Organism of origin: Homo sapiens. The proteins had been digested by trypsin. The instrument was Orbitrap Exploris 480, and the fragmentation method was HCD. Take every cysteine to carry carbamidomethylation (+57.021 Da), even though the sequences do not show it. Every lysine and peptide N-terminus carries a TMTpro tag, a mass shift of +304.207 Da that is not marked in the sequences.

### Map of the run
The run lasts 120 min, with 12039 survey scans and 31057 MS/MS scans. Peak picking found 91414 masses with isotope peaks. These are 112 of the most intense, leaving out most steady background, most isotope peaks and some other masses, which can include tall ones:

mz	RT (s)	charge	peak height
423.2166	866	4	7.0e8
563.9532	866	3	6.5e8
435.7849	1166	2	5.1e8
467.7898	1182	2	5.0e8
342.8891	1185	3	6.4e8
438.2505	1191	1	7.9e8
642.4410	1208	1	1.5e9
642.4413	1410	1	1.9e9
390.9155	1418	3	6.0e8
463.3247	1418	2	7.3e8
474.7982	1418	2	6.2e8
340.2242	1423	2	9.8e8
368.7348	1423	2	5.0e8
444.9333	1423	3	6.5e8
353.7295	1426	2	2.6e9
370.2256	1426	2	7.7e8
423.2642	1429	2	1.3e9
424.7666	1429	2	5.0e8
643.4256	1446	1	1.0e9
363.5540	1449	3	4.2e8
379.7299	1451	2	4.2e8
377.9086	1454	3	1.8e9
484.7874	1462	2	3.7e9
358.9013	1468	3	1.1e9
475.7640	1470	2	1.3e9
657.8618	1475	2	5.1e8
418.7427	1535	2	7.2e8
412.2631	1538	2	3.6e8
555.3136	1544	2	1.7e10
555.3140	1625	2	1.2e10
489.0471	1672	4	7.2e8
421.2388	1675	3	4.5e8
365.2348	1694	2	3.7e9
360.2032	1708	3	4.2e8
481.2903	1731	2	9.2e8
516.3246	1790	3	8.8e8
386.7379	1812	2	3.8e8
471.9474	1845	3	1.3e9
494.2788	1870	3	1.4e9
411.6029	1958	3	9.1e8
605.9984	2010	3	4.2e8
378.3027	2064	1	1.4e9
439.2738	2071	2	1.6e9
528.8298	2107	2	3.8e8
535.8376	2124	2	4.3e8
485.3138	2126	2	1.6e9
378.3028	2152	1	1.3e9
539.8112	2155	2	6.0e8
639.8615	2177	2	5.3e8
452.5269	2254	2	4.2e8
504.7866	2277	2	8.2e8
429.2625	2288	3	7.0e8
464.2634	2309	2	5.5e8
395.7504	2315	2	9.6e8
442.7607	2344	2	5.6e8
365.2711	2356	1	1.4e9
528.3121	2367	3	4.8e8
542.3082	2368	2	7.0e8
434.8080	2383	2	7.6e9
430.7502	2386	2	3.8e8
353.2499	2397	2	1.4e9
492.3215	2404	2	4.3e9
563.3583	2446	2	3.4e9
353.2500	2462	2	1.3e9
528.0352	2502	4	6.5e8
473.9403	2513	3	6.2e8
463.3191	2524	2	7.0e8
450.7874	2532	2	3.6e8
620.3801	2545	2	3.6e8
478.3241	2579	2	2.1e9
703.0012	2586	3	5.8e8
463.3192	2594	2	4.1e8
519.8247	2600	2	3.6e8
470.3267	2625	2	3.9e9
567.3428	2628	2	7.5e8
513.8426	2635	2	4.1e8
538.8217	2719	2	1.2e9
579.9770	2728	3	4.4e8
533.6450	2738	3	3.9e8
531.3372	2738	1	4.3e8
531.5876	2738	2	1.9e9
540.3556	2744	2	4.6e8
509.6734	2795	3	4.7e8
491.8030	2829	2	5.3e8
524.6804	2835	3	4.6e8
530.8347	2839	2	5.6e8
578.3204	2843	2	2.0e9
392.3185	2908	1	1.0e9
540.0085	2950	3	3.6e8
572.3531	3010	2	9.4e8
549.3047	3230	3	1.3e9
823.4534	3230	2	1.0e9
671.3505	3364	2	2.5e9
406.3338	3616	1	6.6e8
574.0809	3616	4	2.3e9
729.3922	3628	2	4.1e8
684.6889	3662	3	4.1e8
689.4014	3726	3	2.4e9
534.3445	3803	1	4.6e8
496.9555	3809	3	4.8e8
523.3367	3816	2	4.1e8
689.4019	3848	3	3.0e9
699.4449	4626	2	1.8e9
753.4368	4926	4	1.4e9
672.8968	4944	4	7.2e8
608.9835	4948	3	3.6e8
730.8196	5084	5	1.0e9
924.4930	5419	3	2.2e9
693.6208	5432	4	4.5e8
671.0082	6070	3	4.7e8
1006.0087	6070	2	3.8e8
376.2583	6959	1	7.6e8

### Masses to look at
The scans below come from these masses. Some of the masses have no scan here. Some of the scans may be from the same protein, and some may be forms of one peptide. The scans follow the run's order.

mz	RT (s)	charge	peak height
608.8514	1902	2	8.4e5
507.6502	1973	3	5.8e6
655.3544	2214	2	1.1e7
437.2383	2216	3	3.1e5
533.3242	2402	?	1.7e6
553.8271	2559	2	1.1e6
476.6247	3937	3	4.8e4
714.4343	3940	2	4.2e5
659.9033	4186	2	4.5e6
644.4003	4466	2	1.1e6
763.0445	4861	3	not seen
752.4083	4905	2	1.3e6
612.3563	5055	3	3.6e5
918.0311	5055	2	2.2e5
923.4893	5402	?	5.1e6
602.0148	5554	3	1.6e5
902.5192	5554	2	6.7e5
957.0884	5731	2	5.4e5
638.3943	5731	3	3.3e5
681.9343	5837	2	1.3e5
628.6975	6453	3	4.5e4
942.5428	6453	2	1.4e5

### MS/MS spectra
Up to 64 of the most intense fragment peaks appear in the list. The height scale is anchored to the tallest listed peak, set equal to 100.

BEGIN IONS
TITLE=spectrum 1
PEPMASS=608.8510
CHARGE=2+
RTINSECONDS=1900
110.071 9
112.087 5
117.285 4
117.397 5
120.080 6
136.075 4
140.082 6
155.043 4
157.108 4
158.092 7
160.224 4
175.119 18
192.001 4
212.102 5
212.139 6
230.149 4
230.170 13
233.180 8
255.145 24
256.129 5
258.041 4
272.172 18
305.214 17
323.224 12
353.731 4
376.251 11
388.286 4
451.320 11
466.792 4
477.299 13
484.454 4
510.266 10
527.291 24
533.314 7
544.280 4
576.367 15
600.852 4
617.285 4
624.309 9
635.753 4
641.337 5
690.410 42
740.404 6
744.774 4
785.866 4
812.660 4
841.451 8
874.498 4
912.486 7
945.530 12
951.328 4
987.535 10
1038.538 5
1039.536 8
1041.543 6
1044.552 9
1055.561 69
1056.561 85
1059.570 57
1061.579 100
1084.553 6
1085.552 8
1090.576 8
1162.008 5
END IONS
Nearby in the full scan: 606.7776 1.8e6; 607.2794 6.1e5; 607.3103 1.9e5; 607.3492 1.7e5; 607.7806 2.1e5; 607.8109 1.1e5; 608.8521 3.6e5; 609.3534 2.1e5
Candidates, best first:
1. ATVNPSAPR, 99%
From: Monocyte differentiation antigen CD14 (CD14, P08571)
Fragment assignments: 690.410 is b4, 527.291 is y5, 255.145 is y2-NH3, 272.172 is y2, 175.119 is y1, 305.214 is tag ion, 576.367 is b3, 477.299 is b2, 945.530 is b7, 376.251 is b1, 510.266 is y5-NH3, 624.309 is y6-NH3, 841.451 is y8, 158.092 is y1-NH3, 740.404 is y7, 641.337 is y6, 112.087 is immonium R-NH3, 256.129 is int. PSA, 874.498 is b6, 157.108 is y1-H2O

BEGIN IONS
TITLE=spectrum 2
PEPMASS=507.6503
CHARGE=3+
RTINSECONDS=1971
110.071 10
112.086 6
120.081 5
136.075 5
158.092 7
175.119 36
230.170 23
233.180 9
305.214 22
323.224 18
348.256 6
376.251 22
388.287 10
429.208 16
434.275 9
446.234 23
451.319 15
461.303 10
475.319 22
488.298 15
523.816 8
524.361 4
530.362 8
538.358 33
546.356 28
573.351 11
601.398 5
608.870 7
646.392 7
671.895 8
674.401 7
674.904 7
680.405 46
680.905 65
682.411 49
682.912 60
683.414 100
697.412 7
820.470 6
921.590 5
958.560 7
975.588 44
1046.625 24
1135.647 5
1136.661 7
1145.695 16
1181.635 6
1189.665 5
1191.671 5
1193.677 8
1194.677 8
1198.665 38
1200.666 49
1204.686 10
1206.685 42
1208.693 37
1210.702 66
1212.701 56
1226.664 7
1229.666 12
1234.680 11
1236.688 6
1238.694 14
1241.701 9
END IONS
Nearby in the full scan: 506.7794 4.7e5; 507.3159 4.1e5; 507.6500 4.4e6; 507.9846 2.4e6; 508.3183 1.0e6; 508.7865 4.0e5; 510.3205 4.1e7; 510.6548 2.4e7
Candidates, best first:
1. AVAPKPSSR, 99%
From: NADH dehydrogenase [ubiquinone] iron-sulfur protein 7, mitochondrial (NDUFS7, O75251)
Fragment assignments: 975.588 is y6, 175.119 is y1, 538.358 is b5²⁺, 546.356 is b3, 1046.625 is y7, 446.234 is y4, 305.214 is tag ion, 475.319 is b2, 376.251 is b1, 429.208 is y4-NH3, 1145.695 is y8, 488.298 is y6²⁺, 573.351 is y8²⁺, 523.816 is y7²⁺, 958.560 is y6-NH3, 158.092 is y1-NH3, 348.256 is a1, 112.086 is immonium R-NH3, 601.398 is int. APK

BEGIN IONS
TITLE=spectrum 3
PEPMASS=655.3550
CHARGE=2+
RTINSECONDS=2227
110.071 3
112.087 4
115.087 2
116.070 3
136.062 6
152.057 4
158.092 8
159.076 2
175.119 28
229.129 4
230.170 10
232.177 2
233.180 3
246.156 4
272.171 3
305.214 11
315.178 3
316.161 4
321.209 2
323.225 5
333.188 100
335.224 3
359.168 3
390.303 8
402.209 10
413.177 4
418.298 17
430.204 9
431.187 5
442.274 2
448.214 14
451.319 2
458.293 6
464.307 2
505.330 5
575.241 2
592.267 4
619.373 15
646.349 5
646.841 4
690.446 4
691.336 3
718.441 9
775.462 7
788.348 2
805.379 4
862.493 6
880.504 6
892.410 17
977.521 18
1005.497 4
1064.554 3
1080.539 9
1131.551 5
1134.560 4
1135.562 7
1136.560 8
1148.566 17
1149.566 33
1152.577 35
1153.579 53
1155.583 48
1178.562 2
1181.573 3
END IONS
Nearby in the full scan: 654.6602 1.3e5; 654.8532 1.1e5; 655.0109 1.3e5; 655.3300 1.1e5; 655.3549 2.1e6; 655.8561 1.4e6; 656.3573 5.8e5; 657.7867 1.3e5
Candidates, best first:
1. ISNVGSN[Deamidated]SAR, 99%
From: Collagen alpha-1(XIV) chain (COL14A1, Q05707)
Fragment assignments: 333.188 is y3, 175.119 is y1, 977.521 is b7, 892.410 is y9, 418.298 is b1, 619.373 is b3, 448.214 is y4, 305.214 is tag ion, 430.204 is y4-H2O, 718.441 is b4, 158.092 is y1-NH3, 390.303 is a1, 775.462 is b5, 862.493 is b6, 646.349 is precursor-H2O²⁺, 505.330 is b2, 431.187 is y4-NH3, 592.267 is y6, 690.446 is a4, 246.156 is y2, 316.161 is y3-NH3, 112.087 is immonium R-NH3, 646.841 is precursor-NH3²⁺, 805.379 is y8, 229.129 is y2-NH3, 315.178 is y3-H2O, 1064.554 is b8, 691.336 is y7, 159.076 is int. SA, 788.348 is y8-NH3, 575.241 is y6-NH3

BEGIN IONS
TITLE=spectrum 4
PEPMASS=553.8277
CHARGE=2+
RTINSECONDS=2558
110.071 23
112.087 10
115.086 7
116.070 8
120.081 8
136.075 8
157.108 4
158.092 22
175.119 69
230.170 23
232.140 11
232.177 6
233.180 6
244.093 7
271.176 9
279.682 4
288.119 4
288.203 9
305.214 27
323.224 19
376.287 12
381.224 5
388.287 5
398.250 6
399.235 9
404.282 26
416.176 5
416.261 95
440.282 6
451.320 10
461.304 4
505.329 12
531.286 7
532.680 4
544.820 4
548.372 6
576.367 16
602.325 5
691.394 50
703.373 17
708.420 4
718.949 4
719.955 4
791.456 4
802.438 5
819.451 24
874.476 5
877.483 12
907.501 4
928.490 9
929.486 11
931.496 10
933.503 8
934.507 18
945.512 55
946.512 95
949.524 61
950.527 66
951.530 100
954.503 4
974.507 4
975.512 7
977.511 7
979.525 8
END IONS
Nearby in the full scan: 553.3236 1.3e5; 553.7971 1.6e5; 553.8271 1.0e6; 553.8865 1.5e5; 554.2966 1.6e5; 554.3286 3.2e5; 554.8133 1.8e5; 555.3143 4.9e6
Candidates, best first:
1. VTADQLR, 99%
From: Endothelin-converting enzyme 1 (ECE1, P42892)
Fragment assignments: 416.261 is y3, 175.119 is y1, 691.394 is b4, 305.214 is tag ion, 404.282 is b1, 819.451 is b5, 158.092 is y1-NH3, 703.373 is y6, 576.367 is b3, 376.287 is a1, 505.329 is b2, 112.087 is immonium R-NH3, 288.203 is y2, 271.176 is y2-NH3, 399.235 is y3-NH3, 531.286 is y4, 548.372 is a3, 398.250 is y3-H2O, 416.176 is int. TADQ, 602.325 is y5, 544.820 is precursor-H2O²⁺, 791.456 is a5, 157.108 is y1-H2O, 288.119 is int. TAD

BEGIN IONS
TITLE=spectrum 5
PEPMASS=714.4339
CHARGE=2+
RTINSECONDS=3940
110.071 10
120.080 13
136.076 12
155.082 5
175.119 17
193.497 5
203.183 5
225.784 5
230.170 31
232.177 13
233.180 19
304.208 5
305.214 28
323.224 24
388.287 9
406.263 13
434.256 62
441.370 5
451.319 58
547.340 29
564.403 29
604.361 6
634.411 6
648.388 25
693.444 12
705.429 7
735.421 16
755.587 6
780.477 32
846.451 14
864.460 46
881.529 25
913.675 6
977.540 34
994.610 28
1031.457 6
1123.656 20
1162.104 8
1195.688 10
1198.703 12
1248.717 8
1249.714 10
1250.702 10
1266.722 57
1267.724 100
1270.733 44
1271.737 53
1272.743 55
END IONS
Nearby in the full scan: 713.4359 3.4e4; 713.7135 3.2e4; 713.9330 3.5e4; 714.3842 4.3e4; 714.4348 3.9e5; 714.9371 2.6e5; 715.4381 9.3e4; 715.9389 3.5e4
Candidates, best first:
1. ELTSELK, 99%
From: Neutrophil gelatinase-associated lipocalin (LCN2, P80188)
Fragment assignments: 434.256 is b1, 451.319 is y1, 864.460 is b5, 977.540 is b6, 780.477 is y4, 564.403 is y2, 547.340 is b2, 994.610 is y6, 305.214 is tag ion, 648.388 is b3, 881.529 is y5, 735.421 is b4, 846.451 is b5-H2O, 406.263 is a1, 693.444 is y3, 705.429 is precursor-H2O²⁺

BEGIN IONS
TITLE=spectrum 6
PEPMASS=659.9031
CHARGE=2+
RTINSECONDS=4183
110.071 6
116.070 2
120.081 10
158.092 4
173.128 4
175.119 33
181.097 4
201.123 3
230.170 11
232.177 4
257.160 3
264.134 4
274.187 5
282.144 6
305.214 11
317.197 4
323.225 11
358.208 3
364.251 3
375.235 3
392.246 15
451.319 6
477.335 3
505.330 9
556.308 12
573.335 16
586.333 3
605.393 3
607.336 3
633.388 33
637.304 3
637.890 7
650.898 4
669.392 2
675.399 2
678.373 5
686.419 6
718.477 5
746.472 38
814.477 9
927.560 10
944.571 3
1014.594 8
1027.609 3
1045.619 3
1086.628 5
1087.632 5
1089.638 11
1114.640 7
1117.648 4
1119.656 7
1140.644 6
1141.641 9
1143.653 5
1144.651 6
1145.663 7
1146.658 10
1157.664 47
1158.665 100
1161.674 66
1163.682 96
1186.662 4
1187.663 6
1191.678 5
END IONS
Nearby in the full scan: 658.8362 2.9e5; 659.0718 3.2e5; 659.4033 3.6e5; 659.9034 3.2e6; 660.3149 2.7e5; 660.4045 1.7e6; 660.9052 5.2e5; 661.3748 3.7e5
Candidates, best first:
1. SIQLPTTVR, 99%
From: Aminopeptidase N (ANPEP, P15144)
Fragment assignments: 746.472 is b4, 175.119 is y1, 633.388 is b3, 573.335 is y5, 392.246 is b1, 556.308 is y5-NH3, 305.214 is tag ion, 927.560 is y8, 505.330 is b2, 814.477 is y7, 686.419 is y6, 718.477 is a4, 274.187 is y2, 650.898 is precursor-H2O²⁺, 158.092 is y1-NH3, 477.335 is a2, 1027.609 is b7-H2O, 944.571 is b6, 605.393 is a3, 1045.619 is b7, 375.235 is y3, 257.160 is y2-NH3, 364.251 is a1, 358.208 is y3-NH3, 669.392 is y6-NH3

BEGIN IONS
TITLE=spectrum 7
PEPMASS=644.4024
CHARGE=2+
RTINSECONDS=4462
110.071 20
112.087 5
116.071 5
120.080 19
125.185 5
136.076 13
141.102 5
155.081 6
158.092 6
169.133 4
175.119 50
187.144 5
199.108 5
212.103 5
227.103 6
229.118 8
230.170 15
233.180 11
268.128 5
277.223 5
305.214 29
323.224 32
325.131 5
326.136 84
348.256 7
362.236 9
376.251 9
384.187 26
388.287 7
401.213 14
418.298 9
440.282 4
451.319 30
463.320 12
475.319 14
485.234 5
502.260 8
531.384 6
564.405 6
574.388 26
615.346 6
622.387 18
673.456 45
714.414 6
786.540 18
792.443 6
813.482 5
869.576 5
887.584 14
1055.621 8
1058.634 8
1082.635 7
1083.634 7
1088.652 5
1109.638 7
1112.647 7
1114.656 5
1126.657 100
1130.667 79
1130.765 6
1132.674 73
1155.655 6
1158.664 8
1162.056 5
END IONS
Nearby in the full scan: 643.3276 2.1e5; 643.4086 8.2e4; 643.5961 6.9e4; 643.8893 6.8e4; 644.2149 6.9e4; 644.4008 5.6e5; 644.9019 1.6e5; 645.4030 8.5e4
Candidates, best first:
1. GLVVLTPER, 99%
From: Disintegrin and metalloproteinase domain-containing protein 15 (ADAM15, Q13444)
Fragment assignments: 175.119 is y1, 673.456 is b4, 305.214 is tag ion, 574.388 is b3, 384.187 is y3-NH3, 786.540 is b5, 887.584 is b6, 475.319 is b2, 401.213 is y3, 362.236 is b1, 502.260 is y4, 714.414 is y6, 615.346 is y5, 158.092 is y1-NH3, 485.234 is y4-NH3, 112.087 is immonium R-NH3, 813.482 is y7, 869.576 is b6-H2O

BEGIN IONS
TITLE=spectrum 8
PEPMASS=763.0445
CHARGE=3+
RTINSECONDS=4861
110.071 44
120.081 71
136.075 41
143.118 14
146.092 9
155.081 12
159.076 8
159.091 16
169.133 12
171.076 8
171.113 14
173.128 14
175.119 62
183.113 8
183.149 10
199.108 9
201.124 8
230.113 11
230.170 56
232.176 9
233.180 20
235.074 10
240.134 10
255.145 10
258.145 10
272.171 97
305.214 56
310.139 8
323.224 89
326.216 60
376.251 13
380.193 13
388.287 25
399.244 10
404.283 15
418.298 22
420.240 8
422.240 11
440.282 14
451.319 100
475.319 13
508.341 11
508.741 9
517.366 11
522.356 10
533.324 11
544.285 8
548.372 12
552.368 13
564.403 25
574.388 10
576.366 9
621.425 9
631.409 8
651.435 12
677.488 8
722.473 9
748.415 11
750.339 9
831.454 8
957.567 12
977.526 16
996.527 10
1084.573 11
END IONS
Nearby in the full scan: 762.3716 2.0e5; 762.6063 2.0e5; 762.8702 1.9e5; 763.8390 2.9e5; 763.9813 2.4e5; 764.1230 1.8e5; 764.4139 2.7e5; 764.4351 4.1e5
Candidates, best first: none found

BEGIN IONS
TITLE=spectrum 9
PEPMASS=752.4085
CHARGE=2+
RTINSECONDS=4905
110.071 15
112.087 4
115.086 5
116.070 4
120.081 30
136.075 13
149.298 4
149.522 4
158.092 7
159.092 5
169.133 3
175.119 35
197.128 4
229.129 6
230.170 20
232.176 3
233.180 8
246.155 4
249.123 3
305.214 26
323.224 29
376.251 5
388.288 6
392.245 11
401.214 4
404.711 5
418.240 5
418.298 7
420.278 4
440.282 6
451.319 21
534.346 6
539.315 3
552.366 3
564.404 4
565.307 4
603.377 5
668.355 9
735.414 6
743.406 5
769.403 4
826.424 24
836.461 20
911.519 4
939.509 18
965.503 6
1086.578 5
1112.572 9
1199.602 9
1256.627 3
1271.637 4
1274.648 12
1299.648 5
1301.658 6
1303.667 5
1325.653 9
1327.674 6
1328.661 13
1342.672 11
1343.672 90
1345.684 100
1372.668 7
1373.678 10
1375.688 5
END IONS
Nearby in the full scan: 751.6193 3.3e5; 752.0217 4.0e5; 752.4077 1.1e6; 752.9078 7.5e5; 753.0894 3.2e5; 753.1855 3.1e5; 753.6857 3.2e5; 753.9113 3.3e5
Candidates, best first:
1. SFQ[Deamidated]TGLFTAAR, 99%
From: Vitamin K-dependent protein S (PROS1, P07225)
Fragment assignments: 175.119 is y1, 120.081 is immonium F, 305.214 is tag ion, 826.424 is b5, 836.461 is y8, 939.509 is b6, 392.245 is b1, 668.355 is b3, 1112.572 is y10, 158.092 is y1-NH3, 735.414 is y7, 965.503 is y9, 229.129 is y2-NH3, 1086.578 is b7, 743.406 is precursor-H2O²⁺, 418.240 is y4, 769.403 is b4, 911.519 is a6, 565.307 is y5, 112.087 is immonium R-NH3, 401.214 is y4-NH3, 246.155 is y2, 539.315 is b2

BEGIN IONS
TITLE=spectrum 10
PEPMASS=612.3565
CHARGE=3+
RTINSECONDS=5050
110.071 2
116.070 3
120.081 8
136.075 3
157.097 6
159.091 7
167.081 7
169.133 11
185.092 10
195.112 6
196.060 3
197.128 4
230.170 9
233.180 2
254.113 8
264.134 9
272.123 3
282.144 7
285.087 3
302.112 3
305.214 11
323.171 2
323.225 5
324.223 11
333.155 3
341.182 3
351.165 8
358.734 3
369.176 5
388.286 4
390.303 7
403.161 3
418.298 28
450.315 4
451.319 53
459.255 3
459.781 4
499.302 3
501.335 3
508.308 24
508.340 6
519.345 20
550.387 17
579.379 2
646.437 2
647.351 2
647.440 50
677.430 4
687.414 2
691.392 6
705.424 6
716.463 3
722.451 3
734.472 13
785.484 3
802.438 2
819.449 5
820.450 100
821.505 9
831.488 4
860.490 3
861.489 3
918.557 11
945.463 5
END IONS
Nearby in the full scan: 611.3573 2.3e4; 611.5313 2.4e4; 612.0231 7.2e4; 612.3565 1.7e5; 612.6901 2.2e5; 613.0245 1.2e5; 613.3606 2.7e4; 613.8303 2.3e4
Candidates, best first:
1. ITWDPPSSPVK, 99%
From: Collagen alpha-1(XIV) chain (COL14A1, Q05707)
Fragment assignments: 820.450 is b4, 451.319 is y1, 647.440 is y3, 418.298 is b1, 508.308 is y7²⁺, 519.345 is b2, 550.387 is y2, 734.472 is y4, 324.223 is y3²⁺, 918.557 is y6, 169.133 is int. PV-CO, 305.214 is tag ion, 185.092 is int. PS, 821.505 is y5, 264.134 is int. PPS-H2O, 254.113 is int. PSS-H2O, 390.303 is a1, 159.091 is immonium W, 282.144 is int. PPS, 167.081 is int. PS-H2O, 157.097 is int. PS-CO, 195.112 is int. PP, 705.424 is b3, 369.176 is int. PPSS, 677.430 is a3, 459.781 is y6²⁺, 197.128 is int. PV, 358.734 is y4-H2O²⁺, 501.335 is b2-H2O, 716.463 is y4-H2O, 403.161 is int. TWD, 302.112 is int. WD, 499.302 is y7-H2O²⁺, 272.123 is int. PSS, 802.438 is b4-H2O, 687.414 is b3-H2O

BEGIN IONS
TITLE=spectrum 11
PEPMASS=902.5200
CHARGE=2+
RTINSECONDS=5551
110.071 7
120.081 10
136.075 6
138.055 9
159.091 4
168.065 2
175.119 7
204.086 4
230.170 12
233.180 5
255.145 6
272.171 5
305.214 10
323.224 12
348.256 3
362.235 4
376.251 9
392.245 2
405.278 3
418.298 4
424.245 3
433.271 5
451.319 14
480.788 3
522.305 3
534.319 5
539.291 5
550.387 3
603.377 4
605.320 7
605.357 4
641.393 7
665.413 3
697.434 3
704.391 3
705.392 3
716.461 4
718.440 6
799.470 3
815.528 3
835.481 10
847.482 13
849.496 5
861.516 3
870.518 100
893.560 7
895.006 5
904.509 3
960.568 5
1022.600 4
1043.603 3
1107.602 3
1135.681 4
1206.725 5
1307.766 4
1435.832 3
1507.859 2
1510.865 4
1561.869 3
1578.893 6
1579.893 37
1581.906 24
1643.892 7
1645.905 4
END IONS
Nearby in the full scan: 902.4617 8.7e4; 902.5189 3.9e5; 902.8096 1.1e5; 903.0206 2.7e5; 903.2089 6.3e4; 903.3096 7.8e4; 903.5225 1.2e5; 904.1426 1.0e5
Candidates, best first:
1. GATALELM[Oxidation]VLNVPR, 90%
From: Coagulation factor VII (F7, P08709)
Fragment assignments: 870.518 is precursor-CH4SO²⁺, 847.482 is b6, 305.214 is tag ion, 175.119 is y1, 893.560 is y8-CH4SO, 255.145 is y2-NH3, 718.440 is b5, 433.271 is b2, 272.171 is y2, 1206.725 is y11-CH4SO, 534.319 is b3, 960.568 is b7, 362.235 is b1, 1307.766 is y12-CH4SO, 605.357 is b4, 1135.681 is y10-CH4SO, 1022.600 is y9-CH4SO, 1043.603 is b8-CH4SO, 697.434 is y6, 405.278 is a2, 1107.602 is b8

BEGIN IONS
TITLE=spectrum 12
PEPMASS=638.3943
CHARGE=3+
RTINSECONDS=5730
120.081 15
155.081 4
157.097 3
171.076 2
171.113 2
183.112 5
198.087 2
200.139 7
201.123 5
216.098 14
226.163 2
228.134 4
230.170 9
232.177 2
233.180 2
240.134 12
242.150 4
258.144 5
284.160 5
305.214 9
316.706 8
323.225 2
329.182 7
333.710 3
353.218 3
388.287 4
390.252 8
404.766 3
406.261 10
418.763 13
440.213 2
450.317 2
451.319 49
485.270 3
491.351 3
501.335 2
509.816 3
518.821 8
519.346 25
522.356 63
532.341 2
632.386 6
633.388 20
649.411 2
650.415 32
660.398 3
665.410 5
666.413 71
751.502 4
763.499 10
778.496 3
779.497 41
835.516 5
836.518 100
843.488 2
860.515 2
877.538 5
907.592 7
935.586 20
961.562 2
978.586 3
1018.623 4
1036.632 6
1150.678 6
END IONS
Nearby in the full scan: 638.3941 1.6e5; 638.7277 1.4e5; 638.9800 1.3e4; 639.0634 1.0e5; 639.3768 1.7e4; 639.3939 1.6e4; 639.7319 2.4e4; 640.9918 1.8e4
Candidates, best first:
1. TLFLGVTNLQAK, 99%
From: Collagen alpha-1(XIV) chain (COL14A1, Q05707)
Fragment assignments: 836.518 is b5, 666.413 is b3, 522.356 is y2, 451.319 is y1, 779.497 is b4, 650.415 is y3, 519.346 is b2, 935.586 is b6, 633.388 is y3-NH3, 120.081 is immonium F, 216.098 is int. TN, 240.134 is int. GVT-H2O, 406.261 is b1, 763.499 is y4, 305.214 is tag ion, 200.139 is int. NL-CO, 329.182 is int. TNL, 907.592 is a6, 632.386 is precursor-H2O³⁺, 1036.632 is b7, 1150.678 is b8, 258.144 is int. GVT, 877.538 is y5, 183.112 is int. VT-H2O, 201.123 is int. VT, 751.502 is a4, 1018.623 is b7-H2O, 228.134 is int. NL, 242.150 is int. LQ, 157.097 is int. GV, 978.586 is y6, 491.351 is a2, 860.515 is y5-NH3, 961.562 is y6-NH3, 501.335 is b2-H2O, 198.087 is int. TN-H2O, 226.163 is y1²⁺, 171.113 is int. LG

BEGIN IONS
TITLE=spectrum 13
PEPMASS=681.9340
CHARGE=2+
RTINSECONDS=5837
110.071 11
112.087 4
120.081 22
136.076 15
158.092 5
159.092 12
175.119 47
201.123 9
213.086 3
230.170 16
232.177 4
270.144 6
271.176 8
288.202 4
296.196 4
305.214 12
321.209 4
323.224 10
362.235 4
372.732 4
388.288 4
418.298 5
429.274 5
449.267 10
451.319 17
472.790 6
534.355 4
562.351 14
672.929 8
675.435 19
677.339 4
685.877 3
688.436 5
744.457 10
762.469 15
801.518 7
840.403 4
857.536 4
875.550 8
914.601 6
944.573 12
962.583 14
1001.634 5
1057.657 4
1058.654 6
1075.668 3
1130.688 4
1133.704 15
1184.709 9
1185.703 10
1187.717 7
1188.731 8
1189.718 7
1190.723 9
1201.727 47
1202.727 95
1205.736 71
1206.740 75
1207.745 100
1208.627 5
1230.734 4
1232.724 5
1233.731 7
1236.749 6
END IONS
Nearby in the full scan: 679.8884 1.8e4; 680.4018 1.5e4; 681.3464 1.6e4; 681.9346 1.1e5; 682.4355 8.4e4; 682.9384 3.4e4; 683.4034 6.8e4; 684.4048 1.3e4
Candidates, best first:
1. GSILSLSLLR, 99%
From: Alpha-mannosidase 2C1 (MAN2C1, Q9NTJ4)
Fragment assignments: 175.119 is y1, 675.435 is b4, 762.469 is b5, 962.583 is b7, 562.351 is b3, 944.573 is b7-H2O, 305.214 is tag ion, 744.457 is b5-H2O, 449.267 is b2, 271.176 is y2-NH3, 672.929 is precursor-H2O²⁺, 875.550 is b6, 801.518 is y7, 914.601 is y8, 158.092 is y1-NH3, 1001.634 is y9, 688.436 is y6, 288.202 is y2, 362.235 is b1, 1057.657 is b8-H2O, 112.087 is immonium R-NH3, 857.536 is b6-H2O, 534.355 is a3, 1075.668 is b8

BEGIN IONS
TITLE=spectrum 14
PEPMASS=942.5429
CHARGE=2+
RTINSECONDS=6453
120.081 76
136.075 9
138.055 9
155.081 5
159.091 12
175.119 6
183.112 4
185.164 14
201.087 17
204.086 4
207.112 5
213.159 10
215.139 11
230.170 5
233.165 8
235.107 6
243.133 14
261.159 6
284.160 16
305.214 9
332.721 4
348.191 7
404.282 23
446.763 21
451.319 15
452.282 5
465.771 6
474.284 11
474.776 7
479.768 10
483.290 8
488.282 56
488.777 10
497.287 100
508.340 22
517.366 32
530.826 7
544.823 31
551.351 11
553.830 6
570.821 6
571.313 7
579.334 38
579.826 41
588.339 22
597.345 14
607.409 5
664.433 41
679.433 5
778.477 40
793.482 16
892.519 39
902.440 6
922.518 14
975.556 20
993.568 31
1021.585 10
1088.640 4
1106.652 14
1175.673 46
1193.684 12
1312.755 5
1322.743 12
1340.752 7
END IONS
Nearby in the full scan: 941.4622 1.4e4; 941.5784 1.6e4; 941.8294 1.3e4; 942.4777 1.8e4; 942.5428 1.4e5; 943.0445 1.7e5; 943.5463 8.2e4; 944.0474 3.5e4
Candidates, best first:
1. VLFNNTLSFIVIEA, 99%
From: Histamine N-methyltransferase (HNMT, P50135)
Fragment assignments: 120.081 is immonium F, 1175.673 is b8-H2O, 664.433 is b3, 778.477 is b4, 892.519 is b5, 517.366 is b2, 993.568 is b6, 404.282 is b1, 975.556 is b6-H2O, 201.087 is y2-H2O, 1106.652 is b7, 1193.684 is b8, 1322.743 is b9-H2O, 305.214 is tag ion, 1340.752 is b9, 348.191 is int. LSF, 1312.755 is a9, 1088.640 is b7-H2O

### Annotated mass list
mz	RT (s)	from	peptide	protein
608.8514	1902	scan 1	ATVNPSAPR	CD14
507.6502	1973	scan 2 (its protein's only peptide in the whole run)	AVAPKPSSR	NDUFS7 (rests on one peptide)
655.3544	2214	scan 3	ISNVGSN[Deamidated]SAR	COL14A1
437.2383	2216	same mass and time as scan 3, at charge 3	ISNVGSN[Deamidated]SAR	COL14A1
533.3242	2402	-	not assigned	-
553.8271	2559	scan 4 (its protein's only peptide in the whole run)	VTADQLR	ECE1 (rests on one peptide)
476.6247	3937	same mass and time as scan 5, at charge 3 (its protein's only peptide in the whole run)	ELTSELK	LCN2 (rests on one peptide)
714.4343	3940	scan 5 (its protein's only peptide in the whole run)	ELTSELK	LCN2 (rests on one peptide)
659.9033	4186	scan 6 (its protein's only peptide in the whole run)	SIQLPTTVR	ANPEP (rests on one peptide)
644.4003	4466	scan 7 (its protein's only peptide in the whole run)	GLVVLTPER	ADAM15 (rests on one peptide)
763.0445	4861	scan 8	not assigned	-
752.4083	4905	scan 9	SFQ[Deamidated]TGLFTAAR	PROS1
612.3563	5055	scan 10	ITWDPPSSPVK	COL14A1
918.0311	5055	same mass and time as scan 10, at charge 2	ITWDPPSSPVK	COL14A1
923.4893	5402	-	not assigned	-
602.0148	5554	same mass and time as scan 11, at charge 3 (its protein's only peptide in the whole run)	GATALELM[Oxidation]VLNVPR	F7 (rests on one peptide)
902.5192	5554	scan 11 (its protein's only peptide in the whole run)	GATALELM[Oxidation]VLNVPR	F7 (rests on one peptide)
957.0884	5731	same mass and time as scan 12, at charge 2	TLFLGVTNLQAK	COL14A1
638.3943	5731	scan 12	TLFLGVTNLQAK	COL14A1
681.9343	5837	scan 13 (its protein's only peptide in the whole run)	GSILSLSLLR	MAN2C1 (rests on one peptide)
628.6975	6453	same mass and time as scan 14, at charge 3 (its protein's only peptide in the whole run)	VLFNNTLSFIVIEA	HNMT (rests on one peptide)
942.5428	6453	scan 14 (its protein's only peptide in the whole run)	VLFNNTLSFIVIEA	HNMT (rests on one peptide)

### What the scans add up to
- Scans 3, 10 and 12: 3 peptides of Collagen alpha-1(XIV) chain (COL14A1, Q05707). These scans cover residues 543-552, 847-857 and 917-928 of its 1796 residues.